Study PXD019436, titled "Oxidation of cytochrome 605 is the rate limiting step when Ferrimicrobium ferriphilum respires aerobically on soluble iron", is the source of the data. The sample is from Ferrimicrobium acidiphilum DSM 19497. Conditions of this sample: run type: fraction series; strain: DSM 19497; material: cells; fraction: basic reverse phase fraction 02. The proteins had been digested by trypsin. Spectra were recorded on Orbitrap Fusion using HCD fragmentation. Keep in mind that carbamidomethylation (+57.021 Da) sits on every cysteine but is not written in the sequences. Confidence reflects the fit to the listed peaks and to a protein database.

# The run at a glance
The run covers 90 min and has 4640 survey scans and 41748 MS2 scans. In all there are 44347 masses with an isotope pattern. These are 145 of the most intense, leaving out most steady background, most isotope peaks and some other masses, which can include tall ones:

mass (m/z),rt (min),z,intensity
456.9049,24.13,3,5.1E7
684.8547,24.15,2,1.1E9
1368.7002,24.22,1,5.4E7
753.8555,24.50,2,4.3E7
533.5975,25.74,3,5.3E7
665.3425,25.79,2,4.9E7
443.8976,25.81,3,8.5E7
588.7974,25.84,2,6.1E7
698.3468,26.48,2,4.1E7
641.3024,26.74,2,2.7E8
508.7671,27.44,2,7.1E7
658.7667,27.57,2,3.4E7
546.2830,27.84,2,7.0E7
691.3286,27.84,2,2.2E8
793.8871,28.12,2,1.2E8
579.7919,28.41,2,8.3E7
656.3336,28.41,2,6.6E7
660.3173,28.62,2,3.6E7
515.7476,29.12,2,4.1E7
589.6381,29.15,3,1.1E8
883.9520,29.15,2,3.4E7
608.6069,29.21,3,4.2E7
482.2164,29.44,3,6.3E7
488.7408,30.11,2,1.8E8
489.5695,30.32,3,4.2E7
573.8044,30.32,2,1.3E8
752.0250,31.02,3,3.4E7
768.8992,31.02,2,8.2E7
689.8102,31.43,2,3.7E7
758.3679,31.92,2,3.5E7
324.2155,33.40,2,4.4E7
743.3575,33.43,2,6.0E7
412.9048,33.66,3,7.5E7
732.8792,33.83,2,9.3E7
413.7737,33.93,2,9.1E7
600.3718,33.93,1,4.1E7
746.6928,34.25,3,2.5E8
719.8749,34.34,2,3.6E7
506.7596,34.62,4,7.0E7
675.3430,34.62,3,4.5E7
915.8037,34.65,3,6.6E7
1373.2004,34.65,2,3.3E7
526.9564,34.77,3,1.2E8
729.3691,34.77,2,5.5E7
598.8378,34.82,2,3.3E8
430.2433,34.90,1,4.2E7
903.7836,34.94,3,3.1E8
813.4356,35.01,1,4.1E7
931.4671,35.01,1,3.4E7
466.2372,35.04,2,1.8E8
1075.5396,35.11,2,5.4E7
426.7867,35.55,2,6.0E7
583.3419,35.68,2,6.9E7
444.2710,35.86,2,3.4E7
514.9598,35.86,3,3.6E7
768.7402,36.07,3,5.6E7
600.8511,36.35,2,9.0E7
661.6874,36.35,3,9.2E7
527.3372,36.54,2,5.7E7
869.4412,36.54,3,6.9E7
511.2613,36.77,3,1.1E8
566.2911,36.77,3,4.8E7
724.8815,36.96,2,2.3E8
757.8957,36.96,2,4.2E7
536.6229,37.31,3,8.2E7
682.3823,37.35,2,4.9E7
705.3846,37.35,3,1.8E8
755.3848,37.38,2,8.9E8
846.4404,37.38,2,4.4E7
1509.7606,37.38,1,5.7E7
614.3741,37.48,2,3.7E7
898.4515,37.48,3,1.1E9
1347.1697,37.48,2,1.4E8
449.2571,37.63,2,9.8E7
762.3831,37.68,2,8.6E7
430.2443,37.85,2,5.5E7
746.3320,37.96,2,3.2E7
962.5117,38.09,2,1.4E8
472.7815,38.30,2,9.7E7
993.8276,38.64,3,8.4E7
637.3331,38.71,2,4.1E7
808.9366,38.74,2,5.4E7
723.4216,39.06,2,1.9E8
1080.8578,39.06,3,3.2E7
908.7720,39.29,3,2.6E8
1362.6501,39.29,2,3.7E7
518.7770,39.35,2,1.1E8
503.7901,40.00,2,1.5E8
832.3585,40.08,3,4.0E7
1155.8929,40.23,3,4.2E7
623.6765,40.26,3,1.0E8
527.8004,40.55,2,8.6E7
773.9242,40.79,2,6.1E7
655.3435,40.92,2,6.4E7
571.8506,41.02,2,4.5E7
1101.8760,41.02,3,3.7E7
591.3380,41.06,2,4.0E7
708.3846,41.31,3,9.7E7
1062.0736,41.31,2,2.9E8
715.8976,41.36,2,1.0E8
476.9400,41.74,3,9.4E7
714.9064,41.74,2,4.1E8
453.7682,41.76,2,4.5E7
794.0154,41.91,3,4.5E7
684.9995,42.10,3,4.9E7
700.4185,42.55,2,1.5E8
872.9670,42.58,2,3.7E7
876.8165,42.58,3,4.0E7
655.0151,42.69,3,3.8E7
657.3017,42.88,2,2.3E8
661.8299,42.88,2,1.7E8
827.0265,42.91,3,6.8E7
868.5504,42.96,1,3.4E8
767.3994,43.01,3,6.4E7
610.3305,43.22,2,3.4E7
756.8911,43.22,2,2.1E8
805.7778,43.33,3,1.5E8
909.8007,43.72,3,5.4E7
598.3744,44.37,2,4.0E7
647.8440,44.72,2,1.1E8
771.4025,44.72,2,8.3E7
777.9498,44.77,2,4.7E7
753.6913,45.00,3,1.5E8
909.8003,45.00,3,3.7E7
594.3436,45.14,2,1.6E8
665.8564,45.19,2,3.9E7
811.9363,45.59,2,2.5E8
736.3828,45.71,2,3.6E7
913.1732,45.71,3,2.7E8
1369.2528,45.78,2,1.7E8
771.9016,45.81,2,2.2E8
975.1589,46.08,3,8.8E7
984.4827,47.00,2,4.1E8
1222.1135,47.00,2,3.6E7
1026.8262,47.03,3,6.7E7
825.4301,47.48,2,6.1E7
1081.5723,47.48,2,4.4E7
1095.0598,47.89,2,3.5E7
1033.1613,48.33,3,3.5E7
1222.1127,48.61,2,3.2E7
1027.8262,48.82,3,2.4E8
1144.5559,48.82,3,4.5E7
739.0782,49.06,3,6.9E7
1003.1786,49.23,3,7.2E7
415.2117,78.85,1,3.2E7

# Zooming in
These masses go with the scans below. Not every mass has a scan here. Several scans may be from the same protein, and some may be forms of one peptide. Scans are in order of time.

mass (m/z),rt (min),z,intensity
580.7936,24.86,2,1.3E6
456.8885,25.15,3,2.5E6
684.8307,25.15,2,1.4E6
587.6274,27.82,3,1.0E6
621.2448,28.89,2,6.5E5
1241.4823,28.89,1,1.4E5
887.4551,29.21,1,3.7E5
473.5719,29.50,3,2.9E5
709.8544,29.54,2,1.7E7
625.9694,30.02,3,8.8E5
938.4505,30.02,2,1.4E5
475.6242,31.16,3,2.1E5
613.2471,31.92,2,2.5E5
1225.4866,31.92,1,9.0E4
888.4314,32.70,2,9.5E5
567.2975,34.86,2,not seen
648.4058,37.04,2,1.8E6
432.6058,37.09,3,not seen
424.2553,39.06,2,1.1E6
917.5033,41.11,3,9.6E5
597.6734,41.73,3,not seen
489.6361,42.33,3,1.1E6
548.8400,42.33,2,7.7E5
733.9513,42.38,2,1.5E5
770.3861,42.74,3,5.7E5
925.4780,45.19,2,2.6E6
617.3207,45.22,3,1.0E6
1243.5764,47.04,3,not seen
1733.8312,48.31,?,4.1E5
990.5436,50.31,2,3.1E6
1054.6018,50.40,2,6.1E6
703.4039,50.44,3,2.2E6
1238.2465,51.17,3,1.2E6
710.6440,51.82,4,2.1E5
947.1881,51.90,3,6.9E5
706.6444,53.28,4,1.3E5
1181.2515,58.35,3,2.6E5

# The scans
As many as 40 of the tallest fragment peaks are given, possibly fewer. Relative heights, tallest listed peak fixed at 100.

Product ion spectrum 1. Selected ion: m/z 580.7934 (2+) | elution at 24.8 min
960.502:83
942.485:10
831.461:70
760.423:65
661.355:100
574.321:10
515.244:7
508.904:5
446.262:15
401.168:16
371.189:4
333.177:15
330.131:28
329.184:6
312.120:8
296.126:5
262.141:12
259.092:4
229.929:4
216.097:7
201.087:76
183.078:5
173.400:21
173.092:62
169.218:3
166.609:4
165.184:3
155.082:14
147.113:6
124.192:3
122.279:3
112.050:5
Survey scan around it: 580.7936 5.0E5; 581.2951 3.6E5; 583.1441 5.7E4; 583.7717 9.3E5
Matched peaks: [(147.113, "y1 +K"), (262.141, "y2 +D"), (333.177, "y3 +A"), (446.262, "y4 +L"), (574.321, "y5 +Q"), (661.355, "y6 +S"), (760.423, "y7 +V"), (831.461, "y8 +A"), (960.502, "y9 +E"), (201.087, "b2 +AQ(+0.98)"), (330.131, "b3 +E"), (401.168, "b4 +A"), (942.485, "y9-H2O"), (183.078, "b2-H2O"), (312.120, "b3-H2O"), (173.092, "a2"), (216.097, "internal-SQ"), (259.092, "internal-Q(+0.98)E"), (329.184, "internal-SQL")]
Possible identities:
1) AQ(+0.98)EAVSQLADK (confidence 95%)

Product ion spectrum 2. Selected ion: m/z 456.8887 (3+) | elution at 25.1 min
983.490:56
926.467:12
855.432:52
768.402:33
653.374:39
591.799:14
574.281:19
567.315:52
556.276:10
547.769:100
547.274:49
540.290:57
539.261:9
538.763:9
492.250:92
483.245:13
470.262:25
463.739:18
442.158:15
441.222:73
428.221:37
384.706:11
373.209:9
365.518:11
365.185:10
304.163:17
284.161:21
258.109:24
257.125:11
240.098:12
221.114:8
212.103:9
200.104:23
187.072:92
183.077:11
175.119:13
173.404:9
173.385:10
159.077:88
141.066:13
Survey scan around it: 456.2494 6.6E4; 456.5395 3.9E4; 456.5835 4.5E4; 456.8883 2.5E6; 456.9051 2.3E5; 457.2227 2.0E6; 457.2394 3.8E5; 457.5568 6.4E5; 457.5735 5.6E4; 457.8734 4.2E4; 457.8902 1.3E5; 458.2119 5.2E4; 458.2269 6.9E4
Matched peaks: [(175.119, "y1 +R"), (304.163, "y2 +E"), (441.222, "y3 +H"), (221.114, "y3²⁺"), (540.290, "y4 +V"), (653.374, "y5 +L"), (768.402, "y6 +D"), (384.706, "y6²⁺"), (855.432, "y7 +S"), (428.221, "y7²⁺"), (926.467, "y8 +A"), (463.739, "y8²⁺"), (983.490, "y9 +G"), (492.250, "y9²⁺"), (556.276, "y10²⁺ +Q"), (591.799, "y11²⁺ +A"), (187.072, "b2 +DA"), (258.109, "b3 +A"), (483.245, "y9-H2O²⁺"), (547.274, "y10-H2O²⁺"), (547.769, "y10-NH3²⁺"), (240.098, "b3-H2O"), (159.077, "a2"), (200.104, "internal-AQ"), (257.125, "internal-AQG")]
Possible identities:
1) DAAQGASDLVHER (confidence 99%)

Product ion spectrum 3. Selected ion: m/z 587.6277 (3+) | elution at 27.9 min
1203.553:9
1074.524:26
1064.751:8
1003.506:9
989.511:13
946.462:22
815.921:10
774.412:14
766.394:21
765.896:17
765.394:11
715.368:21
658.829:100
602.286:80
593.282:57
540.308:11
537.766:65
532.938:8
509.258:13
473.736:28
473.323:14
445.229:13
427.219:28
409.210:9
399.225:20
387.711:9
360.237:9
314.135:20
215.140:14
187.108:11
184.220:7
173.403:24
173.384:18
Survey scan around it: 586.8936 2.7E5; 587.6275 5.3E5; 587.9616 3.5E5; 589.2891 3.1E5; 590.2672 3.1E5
Matched peaks: [(360.237, "y3 +KGR"), (473.323, "y4 +I"), (774.412, "y7 +DAD"), (387.711, "y7²⁺"), (946.462, "y9 +GD"), (473.736, "y9²⁺"), (509.258, "y10²⁺ +A"), (1074.524, "y11 +G"), (537.766, "y11²⁺"), (1203.553, "y12 +E"), (602.286, "y12²⁺"), (658.829, "y13²⁺ +I"), (715.368, "y14²⁺ +I"), (765.896, "y15²⁺ +T"), (445.229, "b4"), (593.282, "y12-H2O²⁺"), (314.135, "b3-H2O"), (427.219, "b4-H2O"), (540.308, "b5-H2O"), (215.140, "internal-TI"), (766.394, "y15²⁺ isotope")]
Possible identities:
1) ETTIIEGAGDDADIKGR (confidence 99%)

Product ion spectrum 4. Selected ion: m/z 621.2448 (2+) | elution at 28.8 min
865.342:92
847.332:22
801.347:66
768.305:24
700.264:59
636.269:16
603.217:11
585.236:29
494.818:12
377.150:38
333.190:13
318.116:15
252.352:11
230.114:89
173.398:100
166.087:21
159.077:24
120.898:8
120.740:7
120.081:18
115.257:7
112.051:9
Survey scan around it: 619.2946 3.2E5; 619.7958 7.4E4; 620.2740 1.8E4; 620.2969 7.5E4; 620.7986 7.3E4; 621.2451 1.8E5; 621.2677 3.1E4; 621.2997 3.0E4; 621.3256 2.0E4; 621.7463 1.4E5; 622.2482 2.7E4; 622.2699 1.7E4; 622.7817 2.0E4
Matched peaks: [(166.087, "y1 +F"), (865.342, "y8"), (159.077, "b2 +SA"), (230.114, "b3 +A"), (377.150, "b4 +M(+15.99)"), (801.347, "y8-CH4SO"), (847.332, "y8-H2O"), (585.236, "internal-PPGGM(+15.99)E"), (120.081, "imm(F)")]
Possible identities:
1) SAAM(+15.99)PPGGM(+15.99)EDF (confidence 90%)

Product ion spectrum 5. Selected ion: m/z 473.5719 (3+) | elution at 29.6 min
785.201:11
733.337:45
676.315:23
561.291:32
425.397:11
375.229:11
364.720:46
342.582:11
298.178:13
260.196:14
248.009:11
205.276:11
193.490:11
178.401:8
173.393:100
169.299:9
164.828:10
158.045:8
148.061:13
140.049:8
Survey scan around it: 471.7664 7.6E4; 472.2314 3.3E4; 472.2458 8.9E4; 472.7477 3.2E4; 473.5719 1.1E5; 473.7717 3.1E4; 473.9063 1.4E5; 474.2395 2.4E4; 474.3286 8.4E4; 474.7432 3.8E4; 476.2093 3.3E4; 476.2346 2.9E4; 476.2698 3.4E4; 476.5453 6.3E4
Matched peaks: [(260.196, "y2 +IK"), (375.229, "y3 +D"), (561.291, "y5 +DA"), (676.315, "y6 +D"), (733.337, "y7 +G"), (298.178, "b3-H2O")]
Possible identities:
1) TTIIEGAGDDADIK (confidence 90%)

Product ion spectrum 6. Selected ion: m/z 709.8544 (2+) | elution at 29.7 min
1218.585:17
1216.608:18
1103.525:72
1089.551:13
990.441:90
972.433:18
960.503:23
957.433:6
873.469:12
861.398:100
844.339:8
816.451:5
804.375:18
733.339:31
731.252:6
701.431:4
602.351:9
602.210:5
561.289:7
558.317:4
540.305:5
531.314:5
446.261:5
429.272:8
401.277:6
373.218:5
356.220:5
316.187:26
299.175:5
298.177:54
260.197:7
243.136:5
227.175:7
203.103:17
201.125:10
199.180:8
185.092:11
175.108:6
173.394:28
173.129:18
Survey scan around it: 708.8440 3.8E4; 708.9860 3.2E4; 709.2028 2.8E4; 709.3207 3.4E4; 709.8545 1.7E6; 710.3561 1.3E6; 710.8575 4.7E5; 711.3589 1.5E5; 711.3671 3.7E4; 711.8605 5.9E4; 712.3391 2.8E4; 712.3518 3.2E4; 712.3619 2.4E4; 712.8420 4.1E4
Same neutral mass as scan 5, in a different charge state and at about the same time. Shared peaks include scan 5's y2, y5 and y7.
Matched peaks: [(260.197, "y2 +IK"), (446.261, "y4 +AD"), (561.289, "y5 +D"), (733.339, "y7 +GD"), (804.375, "y8 +A"), (861.398, "y9 +G"), (990.441, "y10 +E"), (1103.525, "y11 +I"), (1216.608, "y12 +I"), (203.103, "b2 +TT"), (316.187, "b3 +I"), (429.272, "b4 +I"), (558.317, "b5 +E"), (972.433, "y10-H2O"), (185.092, "b2-H2O"), (298.177, "b3-H2O"), (540.305, "b5-H2O"), (175.108, "a2"), (401.277, "a4"), (199.180, "internal-II-CO"), (227.175, "internal-II"), (243.136, "internal-IE"), (356.220, "internal-IIE")]
Possible identities:
1) TTIIEGAGDDADIK (confidence 99%)

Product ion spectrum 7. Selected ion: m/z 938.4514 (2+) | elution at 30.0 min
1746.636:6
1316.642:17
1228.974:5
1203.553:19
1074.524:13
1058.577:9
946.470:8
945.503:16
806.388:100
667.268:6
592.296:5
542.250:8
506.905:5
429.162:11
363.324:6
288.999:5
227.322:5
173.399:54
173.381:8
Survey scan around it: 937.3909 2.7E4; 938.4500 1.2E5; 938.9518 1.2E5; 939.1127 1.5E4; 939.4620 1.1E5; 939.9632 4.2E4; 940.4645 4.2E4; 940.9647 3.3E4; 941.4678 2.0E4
Compared with scan 3, the neutral mass is about 115.03 Da heavier. Shared peaks include that scan's y9, y11 and y12.
Matched peaks: [(946.470, "y9"), (1074.524, "y11 +GA"), (1203.553, "y12 +E"), (1316.642, "y13 +I"), (429.162, "b4-H2O"), (542.250, "b5-H2O")]
Possible identities:
1) DETTIIEGAGDDADIKGR (confidence 60%)

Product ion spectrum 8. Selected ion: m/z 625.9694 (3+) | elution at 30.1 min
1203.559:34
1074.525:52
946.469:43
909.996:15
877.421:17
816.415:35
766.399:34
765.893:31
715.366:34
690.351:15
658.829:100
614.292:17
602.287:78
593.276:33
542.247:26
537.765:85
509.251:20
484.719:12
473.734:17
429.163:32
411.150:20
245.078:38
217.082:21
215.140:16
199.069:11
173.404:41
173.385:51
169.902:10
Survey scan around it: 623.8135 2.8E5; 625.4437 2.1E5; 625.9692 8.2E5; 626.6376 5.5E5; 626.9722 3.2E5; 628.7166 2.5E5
Compared with scan 3, the neutral mass is about 115.03 Da heavier. The peaks in common include that scan's y10²⁺, y11, y11²⁺, y12, y12²⁺, y13²⁺, y14²⁺ and y15²⁺.
Matched peaks: [(946.469, "y9"), (473.734, "y9²⁺"), (509.251, "y10²⁺ +A"), (1074.525, "y11 +G"), (537.765, "y11²⁺"), (1203.559, "y12 +E"), (602.287, "y12²⁺"), (658.829, "y13²⁺ +I"), (715.366, "y14²⁺ +I"), (765.893, "y15²⁺ +T"), (816.415, "y16²⁺ +T"), (245.078, "b2 +DE"), (593.276, "y12-H2O²⁺"), (429.163, "b4-H2O"), (542.247, "b5-H2O"), (217.082, "a2"), (215.140, "internal-TI"), (766.399, "y15²⁺ isotope")]
Possible identities:
1) DETTIIEGAGDDADIKGR (confidence 90%)

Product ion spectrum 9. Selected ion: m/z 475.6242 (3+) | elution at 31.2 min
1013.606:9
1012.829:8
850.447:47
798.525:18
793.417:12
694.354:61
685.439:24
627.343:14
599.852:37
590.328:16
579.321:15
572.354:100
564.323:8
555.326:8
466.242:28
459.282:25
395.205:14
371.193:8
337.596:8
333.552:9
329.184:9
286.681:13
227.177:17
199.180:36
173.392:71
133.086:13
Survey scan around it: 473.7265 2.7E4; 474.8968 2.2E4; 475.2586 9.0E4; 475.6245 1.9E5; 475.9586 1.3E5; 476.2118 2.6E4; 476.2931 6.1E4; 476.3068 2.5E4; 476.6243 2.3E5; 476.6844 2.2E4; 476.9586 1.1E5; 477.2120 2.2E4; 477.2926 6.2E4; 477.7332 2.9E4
Matched peaks: [(572.354, "y5"), (286.681, "y5²⁺"), (685.439, "y6 +L"), (798.525, "y7 +L"), (1013.606, "y9 +SQ"), (564.323, "y10²⁺ +N"), (599.852, "y11²⁺ +A"), (227.177, "b2 +LL"), (627.343, "b6"), (555.326, "y5-NH3"), (199.180, "a2"), (329.184, "internal-SQL")]
Possible identities:
1) LLANSQLLPATKR (confidence 99%)

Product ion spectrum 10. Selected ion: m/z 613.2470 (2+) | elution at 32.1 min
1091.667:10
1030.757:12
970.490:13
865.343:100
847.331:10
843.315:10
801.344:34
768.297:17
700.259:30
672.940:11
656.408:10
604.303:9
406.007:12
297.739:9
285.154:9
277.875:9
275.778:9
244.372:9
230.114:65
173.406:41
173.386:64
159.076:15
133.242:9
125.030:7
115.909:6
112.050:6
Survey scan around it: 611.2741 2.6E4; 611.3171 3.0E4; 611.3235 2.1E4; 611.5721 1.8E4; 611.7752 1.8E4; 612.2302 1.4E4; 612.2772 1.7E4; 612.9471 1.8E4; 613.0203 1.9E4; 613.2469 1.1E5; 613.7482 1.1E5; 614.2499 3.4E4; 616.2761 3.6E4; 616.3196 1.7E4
Against scan 4, the neutral mass is about 16.00 Da lighter. The peaks in common include that scan's b2, b3 and y8.
Matched peaks: [(768.297, "y7"), (865.343, "y8 +P"), (159.076, "b2 +SA"), (230.114, "b3 +A"), (801.344, "y8-CH4SO"), (847.331, "y8-H2O")]
Possible identities:
1) SAAMPPGGM(+15.99)EDF (confidence 90%)

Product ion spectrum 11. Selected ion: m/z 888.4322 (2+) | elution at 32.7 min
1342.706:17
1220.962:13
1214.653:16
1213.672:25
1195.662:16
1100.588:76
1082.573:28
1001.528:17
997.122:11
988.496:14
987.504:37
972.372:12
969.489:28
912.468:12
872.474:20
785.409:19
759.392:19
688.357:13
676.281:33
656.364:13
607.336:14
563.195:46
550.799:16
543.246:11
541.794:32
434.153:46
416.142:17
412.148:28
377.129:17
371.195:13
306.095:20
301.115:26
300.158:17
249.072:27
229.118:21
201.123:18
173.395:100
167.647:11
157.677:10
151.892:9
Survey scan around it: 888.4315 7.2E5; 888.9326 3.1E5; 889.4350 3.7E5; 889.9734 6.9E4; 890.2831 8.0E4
Matched peaks: [(249.072, "y2 +DD"), (306.095, "y3 +G"), (377.129, "y4 +A"), (434.153, "y5 +G"), (563.195, "y6 +E"), (676.281, "y7 +I"), (229.118, "b2 +VE"), (656.364, "b6"), (785.409, "b7 +E"), (987.504, "b9 +TT"), (1100.588, "b10 +I"), (550.799, "b10²⁺"), (1213.672, "b11 +I"), (607.336, "b11²⁺"), (1342.706, "b12 +E"), (416.142, "y5-H2O"), (969.489, "b9-H2O"), (1082.573, "b10-H2O"), (541.794, "b10-H2O²⁺"), (1195.662, "b11-H2O"), (201.123, "a2"), (300.158, "internal-IEG"), (301.115, "internal-GAGD"), (371.195, "internal-IEGA")]
Possible identities:
1) VEIAKDETTIIEGAGDD (confidence 98%)

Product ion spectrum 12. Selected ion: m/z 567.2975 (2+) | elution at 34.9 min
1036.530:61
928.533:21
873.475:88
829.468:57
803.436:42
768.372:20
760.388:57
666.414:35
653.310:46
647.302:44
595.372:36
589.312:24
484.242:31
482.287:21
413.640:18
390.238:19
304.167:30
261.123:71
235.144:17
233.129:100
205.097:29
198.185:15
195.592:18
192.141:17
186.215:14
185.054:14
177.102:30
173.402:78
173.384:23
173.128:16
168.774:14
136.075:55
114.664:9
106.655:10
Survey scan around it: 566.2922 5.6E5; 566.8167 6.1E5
Matched peaks: [(484.242, "y4"), (647.302, "y5 +Y"), (760.388, "y6 +L"), (873.475, "y7 +I"), (1036.530, "y8 +Y"), (261.123, "b2 +PY"), (233.129, "a2"), (390.238, "internal-YIL"), (136.075, "imm(Y)")]
Possible identities:
1) PYILYYSSK (confidence 99%)

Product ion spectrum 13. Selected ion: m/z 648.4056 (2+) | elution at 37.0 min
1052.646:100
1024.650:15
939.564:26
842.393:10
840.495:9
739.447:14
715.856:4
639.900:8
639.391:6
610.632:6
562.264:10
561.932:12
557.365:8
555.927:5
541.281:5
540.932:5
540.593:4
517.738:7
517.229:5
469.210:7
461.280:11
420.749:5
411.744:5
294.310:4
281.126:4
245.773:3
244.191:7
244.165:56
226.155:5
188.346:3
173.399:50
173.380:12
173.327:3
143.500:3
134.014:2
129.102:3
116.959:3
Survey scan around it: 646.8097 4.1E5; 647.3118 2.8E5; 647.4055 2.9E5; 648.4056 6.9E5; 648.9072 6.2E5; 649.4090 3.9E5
Matched peaks: [(244.165, "y2 +PK"), (557.365, "y5 +TVL"), (739.447, "b7"), (840.495, "b8 +T"), (420.749, "b8²⁺"), (939.564, "b9 +V"), (1052.646, "b10 +L"), (129.102, "y1-H2O"), (226.155, "y2-H2O"), (411.744, "b8-H2O²⁺"), (461.280, "b9-H2O²⁺"), (1024.650, "a10")]
Possible identities:
1) RALAIVDTVLPK (confidence 90%)

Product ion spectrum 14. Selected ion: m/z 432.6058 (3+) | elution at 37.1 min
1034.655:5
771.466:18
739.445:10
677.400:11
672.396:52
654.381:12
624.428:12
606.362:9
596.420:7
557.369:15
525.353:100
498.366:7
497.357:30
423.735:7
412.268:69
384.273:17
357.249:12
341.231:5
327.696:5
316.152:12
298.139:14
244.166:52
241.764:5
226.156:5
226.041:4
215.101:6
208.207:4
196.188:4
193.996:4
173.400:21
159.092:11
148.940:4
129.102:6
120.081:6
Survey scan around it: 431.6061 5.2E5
The same neutral mass as scan 13, at another charge and at about the same time. Shared peaks include that scan's b7, y2 and y5.
Matched peaks: [(244.166, "y2 +PK"), (357.249, "y3 +L"), (557.369, "y5 +TV"), (672.396, "y6 +D"), (771.466, "y7 +V"), (341.231, "b3 +RAL"), (412.268, "b4 +A"), (525.353, "b5 +I"), (624.428, "b6 +V"), (739.445, "b7 +D"), (129.102, "y1-H2O"), (226.156, "y2-H2O"), (654.381, "y6-H2O"), (327.696, "y6-H2O²⁺"), (384.273, "a4"), (497.357, "a5"), (215.101, "internal-VD"), (298.139, "internal-VDT-H2O"), (316.152, "internal-VDT")]
Possible identities:
1) RALAIVDTVLPK (confidence 99%)

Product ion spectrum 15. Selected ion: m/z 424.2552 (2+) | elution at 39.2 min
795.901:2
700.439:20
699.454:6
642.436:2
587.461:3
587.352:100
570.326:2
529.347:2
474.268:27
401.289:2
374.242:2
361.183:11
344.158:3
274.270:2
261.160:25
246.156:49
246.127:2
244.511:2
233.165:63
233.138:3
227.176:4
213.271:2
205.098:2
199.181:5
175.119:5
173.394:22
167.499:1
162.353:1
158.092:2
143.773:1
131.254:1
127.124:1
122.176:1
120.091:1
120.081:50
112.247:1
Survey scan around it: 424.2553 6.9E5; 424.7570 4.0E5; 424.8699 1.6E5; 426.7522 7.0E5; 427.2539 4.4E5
Matched peaks: [(175.119, "y1 +R"), (246.156, "y2 +A"), (361.183, "y3 +D"), (474.268, "y4 +L"), (587.352, "y5 +L"), (700.439, "y6 +L"), (261.160, "b2 +FL"), (374.242, "b3 +L"), (158.092, "y1-NH3"), (344.158, "y3-NH3"), (570.326, "y5-NH3"), (233.165, "a2"), (199.181, "internal-LL-CO"), (227.176, "internal-LL"), (120.081, "imm(F)")]
Possible identities:
1) FLLLDAR (confidence 99%)

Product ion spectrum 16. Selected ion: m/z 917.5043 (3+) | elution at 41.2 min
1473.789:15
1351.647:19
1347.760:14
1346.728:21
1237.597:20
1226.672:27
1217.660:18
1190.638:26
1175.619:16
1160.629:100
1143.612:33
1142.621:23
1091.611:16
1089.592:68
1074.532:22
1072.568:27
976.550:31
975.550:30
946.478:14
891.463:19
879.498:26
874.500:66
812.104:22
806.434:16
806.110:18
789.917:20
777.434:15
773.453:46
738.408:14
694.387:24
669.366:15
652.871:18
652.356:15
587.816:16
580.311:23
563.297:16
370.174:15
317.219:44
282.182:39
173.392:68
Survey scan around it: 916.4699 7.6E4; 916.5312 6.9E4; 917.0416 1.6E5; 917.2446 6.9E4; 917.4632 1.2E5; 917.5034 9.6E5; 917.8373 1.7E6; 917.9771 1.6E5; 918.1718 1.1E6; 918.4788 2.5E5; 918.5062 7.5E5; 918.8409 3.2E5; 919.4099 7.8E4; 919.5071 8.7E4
Matched peaks: [(317.219, "y3 +AVK"), (773.453, "y8"), (874.500, "y9 +T"), (975.550, "y10 +T"), (1089.592, "y11 +N"), (1160.629, "y12 +A"), (1346.728, "y14 +SV"), (879.498, "b9"), (976.550, "b10 +P"), (1190.638, "b12 +VD"), (1072.568, "y11-NH3"), (1142.621, "y12-H2O"), (1143.612, "y12-NH3"), (282.182, "b3-H2O"), (1473.789, "b15-H2O"), (370.174, "internal-PANS"), (580.311, "internal-PANSPL")]
Possible identities:
1) VTVPANSPLPVDLTSVANTTGTQAVAVK (confidence 90%)

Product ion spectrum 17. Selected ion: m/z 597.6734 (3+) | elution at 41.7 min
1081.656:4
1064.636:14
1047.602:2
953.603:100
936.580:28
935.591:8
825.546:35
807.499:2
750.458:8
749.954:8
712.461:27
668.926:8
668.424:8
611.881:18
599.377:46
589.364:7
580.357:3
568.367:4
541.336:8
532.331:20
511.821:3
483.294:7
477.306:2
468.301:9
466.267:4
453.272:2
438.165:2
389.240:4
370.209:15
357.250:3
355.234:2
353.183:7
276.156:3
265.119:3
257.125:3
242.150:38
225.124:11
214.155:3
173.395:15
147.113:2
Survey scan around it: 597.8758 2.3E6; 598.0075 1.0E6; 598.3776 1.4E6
Matched peaks: [(147.113, "y1 +K"), (357.250, "y3 +PL"), (511.821, "y9²⁺"), (568.367, "y10²⁺ +L"), (611.881, "y11²⁺ +S"), (668.424, "y12²⁺ +L"), (749.954, "y13²⁺ +Y"), (438.165, "b3-H2O"), (265.119, "a2"), (668.926, "y12²⁺ isotope"), (750.458, "y13²⁺ isotope")]
Possible identities:
1) EYYLSLARPLVEPLK (confidence 90%)

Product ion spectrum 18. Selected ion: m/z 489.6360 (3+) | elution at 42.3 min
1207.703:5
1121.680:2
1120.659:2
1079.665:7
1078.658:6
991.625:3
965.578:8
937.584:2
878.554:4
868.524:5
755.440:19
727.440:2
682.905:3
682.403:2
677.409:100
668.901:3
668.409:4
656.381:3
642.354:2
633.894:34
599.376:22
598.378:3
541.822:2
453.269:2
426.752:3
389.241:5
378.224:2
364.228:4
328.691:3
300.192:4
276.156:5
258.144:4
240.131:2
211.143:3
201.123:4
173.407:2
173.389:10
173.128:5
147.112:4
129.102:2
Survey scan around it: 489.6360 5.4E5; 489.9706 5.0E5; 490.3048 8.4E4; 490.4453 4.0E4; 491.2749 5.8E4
Matched peaks: [(147.112, "y1 +K"), (276.156, "y2 +E"), (389.241, "y3 +L"), (599.376, "y5 +PL"), (300.192, "y5²⁺"), (598.378, "y10²⁺"), (633.894, "y11²⁺ +A"), (677.409, "y12²⁺ +S"), (201.123, "b2 +IS"), (656.381, "b6"), (328.691, "b6²⁺"), (755.440, "b7 +V"), (378.224, "b7²⁺"), (868.524, "b8 +L"), (965.578, "b9 +P"), (1078.658, "b10 +L"), (129.102, "y1-H2O"), (258.144, "y2-H2O"), (668.409, "y12-H2O²⁺"), (668.901, "y12-NH3²⁺"), (173.128, "a2"), (937.584, "a9"), (211.143, "internal-LP"), (453.269, "internal-PLLE"), (1079.665, "b10 isotope")]
Possible identities:
1) ISAIRDVLPLLEK (confidence 99%)

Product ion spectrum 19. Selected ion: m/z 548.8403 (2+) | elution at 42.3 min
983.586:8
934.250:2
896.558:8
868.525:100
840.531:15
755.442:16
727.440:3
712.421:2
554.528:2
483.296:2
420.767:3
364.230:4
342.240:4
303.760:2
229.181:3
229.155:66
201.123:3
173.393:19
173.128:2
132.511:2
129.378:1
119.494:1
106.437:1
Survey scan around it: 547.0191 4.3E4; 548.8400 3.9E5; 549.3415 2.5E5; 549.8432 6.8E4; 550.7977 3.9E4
Relative to scan 18, the neutral mass is about 370.22 Da lighter. The two peak together, so the shorter may have broken off the longer in the ion source. The peaks in common include that scan's b2, b7 and b8. Shifted by that mass: scan 18's y5 to 229.155 (y2 here).
Matched peaks: [(229.155, "y2 +PL"), (342.240, "y3 +L"), (896.558, "y8"), (983.586, "y9 +S"), (201.123, "b2 +IS"), (755.442, "b7"), (868.525, "b8 +L"), (483.296, "b9²⁺ +P"), (173.128, "a2"), (840.531, "a8")]
Possible identities:
1) ISAIRDVLPL (confidence 99%)

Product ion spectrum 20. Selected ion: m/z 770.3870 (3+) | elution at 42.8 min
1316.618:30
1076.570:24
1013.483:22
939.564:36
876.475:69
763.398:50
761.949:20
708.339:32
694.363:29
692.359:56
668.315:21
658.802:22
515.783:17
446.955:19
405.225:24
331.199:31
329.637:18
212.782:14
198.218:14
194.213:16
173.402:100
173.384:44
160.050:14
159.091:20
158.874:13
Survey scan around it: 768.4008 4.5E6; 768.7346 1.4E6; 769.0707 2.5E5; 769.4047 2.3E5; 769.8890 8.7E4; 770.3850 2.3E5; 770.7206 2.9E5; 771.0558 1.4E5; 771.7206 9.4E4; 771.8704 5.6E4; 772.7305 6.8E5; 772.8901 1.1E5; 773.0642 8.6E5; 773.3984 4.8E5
Matched peaks: [(405.225, "y3 +MVR"), (692.359, "y5 +WT"), (763.398, "y6 +A"), (876.475, "y7 +L"), (1316.618, "b14-H2O"), (658.802, "b14-H2O²⁺"), (708.339, "b15-H2O²⁺"), (159.091, "imm(W)")]
Possible identities:
1) KTDDVAGDGTTTATVLAWTMVR (confidence 60%)

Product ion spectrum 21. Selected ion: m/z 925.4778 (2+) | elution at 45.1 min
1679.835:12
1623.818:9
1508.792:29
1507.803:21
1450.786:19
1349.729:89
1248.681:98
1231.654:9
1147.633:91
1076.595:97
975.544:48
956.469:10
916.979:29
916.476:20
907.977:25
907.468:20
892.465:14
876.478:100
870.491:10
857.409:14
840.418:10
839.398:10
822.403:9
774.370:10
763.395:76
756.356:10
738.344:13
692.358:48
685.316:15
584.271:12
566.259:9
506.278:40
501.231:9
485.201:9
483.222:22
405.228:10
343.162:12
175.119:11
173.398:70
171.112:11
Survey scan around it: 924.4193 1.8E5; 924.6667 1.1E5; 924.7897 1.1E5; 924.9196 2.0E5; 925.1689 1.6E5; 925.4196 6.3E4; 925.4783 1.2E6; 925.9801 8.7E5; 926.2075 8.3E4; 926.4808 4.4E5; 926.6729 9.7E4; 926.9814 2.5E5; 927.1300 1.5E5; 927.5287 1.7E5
Matched peaks: [(175.119, "y1 +R"), (405.228, "y3 +MV"), (506.278, "y4 +T"), (692.358, "y5 +W"), (763.395, "y6 +A"), (876.478, "y7 +L"), (975.544, "y8 +V"), (1076.595, "y9 +T"), (1147.633, "y10 +A"), (1248.681, "y11 +T"), (1349.729, "y12 +T"), (1450.786, "y13 +T"), (1507.803, "y14 +G"), (1679.835, "y16 +GD"), (840.418, "y16²⁺"), (171.112, "b2 +VA"), (343.162, "b4 +GD"), (501.231, "b6 +GT"), (774.370, "b9 +TTA"), (1231.654, "y11-NH3"), (483.222, "b6-H2O"), (584.271, "b7-H2O"), (685.316, "b8-H2O"), (756.356, "b9-H2O"), (857.409, "b10-H2O"), (956.469, "b11-H2O"), (916.476, "precursor-H2O²⁺"), (916.979, "precursor-NH3²⁺")]
Possible identities:
1) VAGDGTTTATVLAWTMVR (confidence 99%)

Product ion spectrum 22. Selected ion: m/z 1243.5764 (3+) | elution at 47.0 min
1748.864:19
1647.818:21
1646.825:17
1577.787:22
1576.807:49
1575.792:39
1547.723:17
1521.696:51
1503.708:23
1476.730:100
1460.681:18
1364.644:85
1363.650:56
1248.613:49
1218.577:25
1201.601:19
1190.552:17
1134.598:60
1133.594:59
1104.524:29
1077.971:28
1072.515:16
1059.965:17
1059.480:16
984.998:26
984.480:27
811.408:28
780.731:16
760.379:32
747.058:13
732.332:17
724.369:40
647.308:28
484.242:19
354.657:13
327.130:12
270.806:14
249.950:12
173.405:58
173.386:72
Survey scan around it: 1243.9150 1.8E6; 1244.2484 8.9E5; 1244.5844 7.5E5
Relative to scan 12, the neutral mass is about 2595.13 Da heavier. Recurring here: that scan's y4, y5 and y6.
Matched peaks: [(484.242, "y4"), (647.308, "y5 +Y"), (760.379, "y6 +L"), (1133.594, "y9 +PYI"), (1248.613, "y10 +D"), (1363.650, "y11 +D"), (1476.730, "y12 +L"), (1575.792, "y13 +V"), (1646.825, "y14 +A"), (1104.524, "y19²⁺"), (724.369, "b6"), (811.408, "b7 +S"), (1218.577, "b10 +PYF"), (1521.696, "b13 +STD"), (1503.708, "b13-H2O"), (1134.598, "y9 isotope"), (1364.644, "y11 isotope"), (1576.807, "y13 isotope"), (1647.818, "y14 isotope")]
Possible identities:
1) FDKGYISPYFSTDPESM(+15.99)TAVLDDPYILYYSSK (confidence 90%)

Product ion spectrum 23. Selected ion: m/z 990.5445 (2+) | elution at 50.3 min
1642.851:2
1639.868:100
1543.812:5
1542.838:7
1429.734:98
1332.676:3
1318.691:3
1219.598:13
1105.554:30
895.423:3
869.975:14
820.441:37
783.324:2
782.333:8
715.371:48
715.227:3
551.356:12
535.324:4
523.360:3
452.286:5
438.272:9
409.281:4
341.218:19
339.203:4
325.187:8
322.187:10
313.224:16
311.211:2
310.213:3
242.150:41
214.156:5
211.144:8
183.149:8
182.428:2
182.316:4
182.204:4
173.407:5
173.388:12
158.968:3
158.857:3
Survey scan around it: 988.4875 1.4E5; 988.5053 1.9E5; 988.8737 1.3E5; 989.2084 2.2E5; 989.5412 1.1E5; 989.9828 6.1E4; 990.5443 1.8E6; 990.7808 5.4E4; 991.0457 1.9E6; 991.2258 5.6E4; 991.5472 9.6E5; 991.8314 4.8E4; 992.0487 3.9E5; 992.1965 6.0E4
Matched peaks: [(322.187, "y2 +FR"), (782.333, "y6"), (895.423, "y7 +L"), (1105.554, "y9 +PL"), (1219.598, "y10 +N"), (1332.676, "y11 +L"), (1429.734, "y12 +P"), (715.371, "y12²⁺"), (1639.868, "y14 +PI"), (820.441, "y14²⁺"), (869.975, "y15²⁺ +V"), (242.150, "b3 +AGI"), (341.218, "b4 +V"), (438.272, "b5 +P"), (551.356, "b6 +I"), (214.156, "a3"), (313.224, "a4"), (523.360, "a6"), (183.149, "internal-PI-CO"), (211.144, "internal-PI"), (310.213, "internal-IVP"), (325.187, "internal-PLN"), (535.324, "internal-PIPLN")]
Possible identities:
1) AGIVPIPLNPLLSEEDFR (confidence 99%)

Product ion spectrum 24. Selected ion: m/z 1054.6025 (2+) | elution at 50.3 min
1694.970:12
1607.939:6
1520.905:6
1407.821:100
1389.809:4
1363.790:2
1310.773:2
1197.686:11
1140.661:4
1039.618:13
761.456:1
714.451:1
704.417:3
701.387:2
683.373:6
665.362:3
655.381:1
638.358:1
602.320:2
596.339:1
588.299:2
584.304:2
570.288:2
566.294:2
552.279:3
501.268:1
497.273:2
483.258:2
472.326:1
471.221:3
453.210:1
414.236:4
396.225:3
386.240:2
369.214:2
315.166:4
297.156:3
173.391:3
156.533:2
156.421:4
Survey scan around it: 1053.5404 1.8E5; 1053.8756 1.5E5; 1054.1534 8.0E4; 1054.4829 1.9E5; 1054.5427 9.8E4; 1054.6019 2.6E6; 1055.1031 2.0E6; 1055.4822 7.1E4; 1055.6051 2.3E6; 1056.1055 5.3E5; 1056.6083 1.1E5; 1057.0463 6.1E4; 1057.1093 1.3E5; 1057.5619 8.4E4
Matched peaks: [(472.326, "y4"), (714.451, "y6 +IE"), (1039.618, "y9 +PVE"), (1140.661, "y10 +T"), (1197.686, "y11 +G"), (1310.773, "y12 +L"), (1407.821, "y13 +P"), (704.417, "y13²⁺"), (1520.905, "y14 +L"), (1607.939, "y15 +S"), (1694.970, "y16 +S"), (315.166, "b4"), (414.236, "b5 +V"), (501.268, "b6 +S"), (588.299, "b7 +S"), (701.387, "b8 +L"), (1389.809, "y13-H2O"), (297.156, "b4-H2O"), (396.225, "b5-H2O"), (483.258, "b6-H2O"), (570.288, "b7-H2O"), (683.373, "b8-H2O"), (386.240, "a5"), (369.214, "internal-PLGT")]
Possible identities:
1) SAVGVSSLPLGTPVEIEAILR (confidence 99%)

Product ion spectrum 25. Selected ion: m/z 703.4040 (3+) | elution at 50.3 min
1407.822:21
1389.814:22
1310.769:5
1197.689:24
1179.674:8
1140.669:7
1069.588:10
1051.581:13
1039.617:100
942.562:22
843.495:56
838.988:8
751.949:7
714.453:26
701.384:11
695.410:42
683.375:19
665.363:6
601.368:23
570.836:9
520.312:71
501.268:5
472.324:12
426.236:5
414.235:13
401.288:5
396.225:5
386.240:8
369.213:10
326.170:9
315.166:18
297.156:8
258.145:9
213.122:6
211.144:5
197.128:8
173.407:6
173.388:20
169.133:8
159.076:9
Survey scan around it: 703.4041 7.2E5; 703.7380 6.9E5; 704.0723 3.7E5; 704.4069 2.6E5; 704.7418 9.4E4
Same neutral mass as scan 24, at another charge and at about the same time. Shared peaks include that scan's b8, y4, y6, y9, y10, y11, y12 and y13.
Matched peaks: [(401.288, "y3 +ILR"), (472.324, "y4 +A"), (601.368, "y5 +E"), (714.453, "y6 +I"), (843.495, "y7 +E"), (942.562, "y8 +V"), (1039.617, "y9 +P"), (520.312, "y9²⁺"), (1140.669, "y10 +T"), (570.836, "y10²⁺"), (1197.689, "y11 +G"), (1310.769, "y12 +L"), (1407.822, "y13 +P"), (159.076, "b2 +SA"), (258.145, "b3 +V"), (315.166, "b4 +G"), (414.235, "b5 +V"), (501.268, "b6 +S"), (701.384, "b8 +SL"), (1069.588, "b12"), (1179.674, "y11-H2O"), (1389.814, "y13-H2O"), (695.410, "y13-H2O²⁺"), (751.949, "y14-H2O²⁺"), (838.988, "y16-H2O²⁺"), (297.156, "b4-H2O"), (396.225, "b5-H2O"), (683.375, "b8-H2O"), (1051.581, "b12-H2O"), (386.240, "a5"), (169.133, "internal-PV-CO"), (197.128, "internal-PV"), (211.144, "internal-LP"), (326.170, "internal-PVE"), (369.213, "internal-PLGT")]
Possible identities:
1) SAVGVSSLPLGTPVEIEAILR (confidence 99%)

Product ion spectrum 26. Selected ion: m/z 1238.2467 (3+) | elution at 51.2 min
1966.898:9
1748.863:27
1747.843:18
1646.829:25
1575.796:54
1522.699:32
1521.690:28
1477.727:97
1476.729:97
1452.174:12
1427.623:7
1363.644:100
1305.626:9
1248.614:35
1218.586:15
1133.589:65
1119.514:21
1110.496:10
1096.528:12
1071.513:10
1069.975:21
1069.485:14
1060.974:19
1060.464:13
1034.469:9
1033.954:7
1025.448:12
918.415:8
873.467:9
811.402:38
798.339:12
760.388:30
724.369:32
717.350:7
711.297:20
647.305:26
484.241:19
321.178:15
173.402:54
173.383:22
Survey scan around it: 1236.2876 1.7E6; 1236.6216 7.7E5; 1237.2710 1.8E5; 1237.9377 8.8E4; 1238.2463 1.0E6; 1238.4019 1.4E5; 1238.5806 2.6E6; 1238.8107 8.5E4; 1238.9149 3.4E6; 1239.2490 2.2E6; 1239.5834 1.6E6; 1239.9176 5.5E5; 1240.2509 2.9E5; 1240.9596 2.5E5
Compared with scan 22, this peptide measures about 15.99 Da lighter. Shared peaks include that scan's y5, y6, y9, y10, y11, y12, y13 and y14. Moved by the same mass, divided by the ion's charge: that scan's y19²⁺ to 1096.528.
Matched peaks: [(321.178, "y3 +SSK"), (484.241, "y4 +Y"), (647.305, "y5 +Y"), (760.388, "y6 +L"), (873.467, "y7 +I"), (1133.589, "y9 +PY"), (1248.614, "y10 +D"), (1363.644, "y11 +D"), (1476.729, "y12 +L"), (1575.796, "y13 +V"), (1646.829, "y14 +A"), (1096.528, "y19²⁺"), (724.369, "b6"), (811.402, "b7 +S"), (1071.513, "b9 +PY"), (1218.586, "b10 +F"), (1305.626, "b11 +S"), (1521.690, "b13 +TD"), (1033.954, "b18²⁺"), (1069.485, "b19²⁺ +A"), (1025.448, "b18-NH3²⁺"), (1060.464, "b19-H2O²⁺"), (1110.496, "b20-NH3²⁺"), (711.297, "internal-PYFSTD"), (1060.974, "b19-H2O²⁺ isotope"), (1477.727, "y12 isotope"), (1522.699, "b13 isotope")]
Possible identities:
1) FDKGYISPYFSTDPESMTAVLDDPYILYYSSK (confidence 99%)

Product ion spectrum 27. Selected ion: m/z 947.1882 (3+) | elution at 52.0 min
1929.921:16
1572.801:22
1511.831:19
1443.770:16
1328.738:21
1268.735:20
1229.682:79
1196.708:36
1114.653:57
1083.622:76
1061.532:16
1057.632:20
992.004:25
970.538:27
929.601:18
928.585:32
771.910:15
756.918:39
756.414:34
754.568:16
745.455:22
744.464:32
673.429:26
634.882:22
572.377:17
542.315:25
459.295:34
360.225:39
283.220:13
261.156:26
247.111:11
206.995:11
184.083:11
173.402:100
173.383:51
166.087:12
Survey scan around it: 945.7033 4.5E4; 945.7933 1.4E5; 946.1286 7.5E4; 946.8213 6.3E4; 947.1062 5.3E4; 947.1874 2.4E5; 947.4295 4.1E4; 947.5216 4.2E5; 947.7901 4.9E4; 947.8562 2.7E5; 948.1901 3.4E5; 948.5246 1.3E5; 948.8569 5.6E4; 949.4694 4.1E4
Matched peaks: [(261.156, "y2 +NK"), (360.225, "y3 +V"), (459.295, "y4 +V"), (572.377, "y5 +L"), (673.429, "y6 +T"), (744.464, "y7 +A"), (928.585, "y9 +AL"), (1057.632, "y10 +E"), (1114.653, "y11 +G"), (1229.682, "y12 +D"), (1328.738, "y13 +V"), (1443.770, "y14 +D"), (1572.801, "y15 +E"), (247.111, "b2 +VM(+15.99)"), (970.538, "b9"), (1083.622, "b10 +I"), (542.315, "b10²⁺"), (1196.708, "b11 +I"), (1511.831, "b14 +AED"), (756.414, "b14²⁺"), (992.004, "b19²⁺"), (756.918, "b14²⁺ isotope")]
Possible identities:
1) VM(+15.99)QSGKPLLIIAEDVDGEALATLVVNK (confidence 99%)

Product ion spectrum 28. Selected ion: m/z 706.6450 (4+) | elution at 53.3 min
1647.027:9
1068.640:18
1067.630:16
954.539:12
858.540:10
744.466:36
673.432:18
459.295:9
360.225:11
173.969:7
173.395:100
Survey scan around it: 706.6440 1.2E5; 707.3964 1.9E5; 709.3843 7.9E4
Relative to scan 27, this peptide measures about 15.99 Da lighter. The peaks in common include scan 27's y3, y4, y6 and y7. Moved by the same mass: scan 27's b9 to 954.539, b10 to 1067.630.
Matched peaks: [(360.225, "y3 +VNK"), (459.295, "y4 +V"), (673.432, "y6 +TL"), (744.466, "y7 +A"), (954.539, "b9"), (1067.630, "b10 +I"), (1068.640, "b10 isotope")]
Possible identities:
1) VMQSGKPLLIIAEDVDGEALATLVVNK (confidence 60%)

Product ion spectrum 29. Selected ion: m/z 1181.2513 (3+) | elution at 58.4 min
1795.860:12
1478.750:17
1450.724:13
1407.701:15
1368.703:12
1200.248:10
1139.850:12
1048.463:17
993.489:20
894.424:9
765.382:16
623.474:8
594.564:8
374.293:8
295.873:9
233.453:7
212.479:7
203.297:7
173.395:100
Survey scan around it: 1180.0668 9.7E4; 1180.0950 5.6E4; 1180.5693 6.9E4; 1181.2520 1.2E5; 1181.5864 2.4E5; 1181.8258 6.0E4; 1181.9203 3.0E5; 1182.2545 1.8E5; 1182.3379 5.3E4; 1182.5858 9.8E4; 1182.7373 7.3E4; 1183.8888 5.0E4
Matched peaks: [(765.382, "y7"), (894.424, "y8 +E"), (993.489, "y9 +V"), (1407.701, "y13"), (1478.750, "y14 +A"), (1450.724, "b14")]
Possible identities:
1) LTGFVASTPEFTAQPTVMNAASDLVVEVFGEQ(+0.98)GK (confidence 55%)

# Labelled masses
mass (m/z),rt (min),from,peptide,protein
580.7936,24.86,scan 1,AQ(+0.98)EAVSQLADK,groL2
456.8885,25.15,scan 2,DAAQGASDLVHER,Transglutaminase-like superfamily protein (A0A0D8FYK6)
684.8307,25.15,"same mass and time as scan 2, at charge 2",DAAQGASDLVHER,Transglutaminase-like superfamily protein (A0A0D8FYK6)
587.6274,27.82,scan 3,ETTIIEGAGDDADIKGR,groL2
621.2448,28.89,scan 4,SAAM(+15.99)PPGGM(+15.99)EDF,groL2
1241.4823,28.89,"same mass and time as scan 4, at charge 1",SAAM(+15.99)PPGGM(+15.99)EDF,groL2
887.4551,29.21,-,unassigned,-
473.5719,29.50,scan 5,TTIIEGAGDDADIK,groL2
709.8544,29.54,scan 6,TTIIEGAGDDADIK,groL2
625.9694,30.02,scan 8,DETTIIEGAGDDADIKGR,groL2
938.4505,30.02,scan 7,DETTIIEGAGDDADIKGR (uncertain),"groL2, if the peptide is right"
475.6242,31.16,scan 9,LLANSQLLPATKR,bclA
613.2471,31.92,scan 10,SAAMPPGGM(+15.99)EDF,groL2
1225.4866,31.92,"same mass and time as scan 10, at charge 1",SAAMPPGGM(+15.99)EDF,groL2
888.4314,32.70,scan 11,VEIAKDETTIIEGAGDD,groL2
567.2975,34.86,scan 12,PYILYYSSK,groL2
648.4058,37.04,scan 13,RALAIVDTVLPK,HTH tetR-type domain-containing protein (A0A0D8FYN1)
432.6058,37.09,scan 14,RALAIVDTVLPK,HTH tetR-type domain-containing protein (A0A0D8FYN1)
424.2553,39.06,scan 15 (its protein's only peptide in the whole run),FLLLDAR,sseA (rests on one peptide)
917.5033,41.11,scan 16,VTVPANSPLPVDLTSVANTTGTQAVAVK,IgGFc-binding protein N-terminal domain-containing protein (A0A0D8FYY6)
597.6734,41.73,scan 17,EYYLSLARPLVEPLK,HTH tetR-type domain-containing protein (A0A0D8FYN1)
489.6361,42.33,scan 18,ISAIRDVLPLLEK,groL2
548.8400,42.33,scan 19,ISAIRDVLPL,groL2
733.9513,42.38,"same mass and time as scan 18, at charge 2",ISAIRDVLPLLEK,groL2
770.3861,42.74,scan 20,KTDDVAGDGTTTATVLAWTMVR (uncertain),"groL2, if the peptide is right"
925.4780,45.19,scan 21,VAGDGTTTATVLAWTMVR,groL2
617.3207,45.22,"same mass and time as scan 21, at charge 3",VAGDGTTTATVLAWTMVR,groL2
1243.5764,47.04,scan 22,FDKGYISPYFSTDPESM(+15.99)TAVLDDPYILYYSSK,groL2
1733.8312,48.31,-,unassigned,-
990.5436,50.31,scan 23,AGIVPIPLNPLLSEEDFR,bclA
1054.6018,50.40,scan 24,SAVGVSSLPLGTPVEIEAILR,Putative endoribonuclease L-PSP (A0A0D8FUH2)
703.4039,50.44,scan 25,SAVGVSSLPLGTPVEIEAILR,Putative endoribonuclease L-PSP (A0A0D8FUH2)
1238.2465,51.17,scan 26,FDKGYISPYFSTDPESMTAVLDDPYILYYSSK,groL2
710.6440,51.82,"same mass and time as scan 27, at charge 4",VM(+15.99)QSGKPLLIIAEDVDGEALATLVVNK,groL2
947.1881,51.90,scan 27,VM(+15.99)QSGKPLLIIAEDVDGEALATLVVNK,groL2
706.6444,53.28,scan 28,VMQSGKPLLIIAEDVDGEALATLVVNK (uncertain),"groL2, if the peptide is right"
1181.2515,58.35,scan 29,LTGFVASTPEFTAQPTVMNAASDLVVEVFGEQ(+0.98)GK (uncertain),"Putative endoribonuclease L-PSP (A0A0D8FUH2), if the peptide is right"

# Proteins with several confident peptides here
- Scans 1, 3, 4, 5, 6, 8, 10, 11, 12, 18, 19, 21, 22, 26 and 27: 12 peptides of Chaperonin GroEL (groL2, A0A0D8FWT3). These scans cover residues 83-100, 193-264, 321-343, 420-430 and 530-541 of its 541 residues. Scans 7, 20 and 28 may belong here too.
- Scans 9 and 23: 2 peptides of Benzoate--CoA ligase (bclA, A0A0D8FXU4). These scans cover residues 28-40 and 96-113 of its 525 residues.
- Scans 13, 14 and 17: 2 peptides of HTH tetR-type domain-containing protein (FEAC_06710, A0A0D8FYN1). These scans cover residues 129-143 and 180-191 of its 192 residues.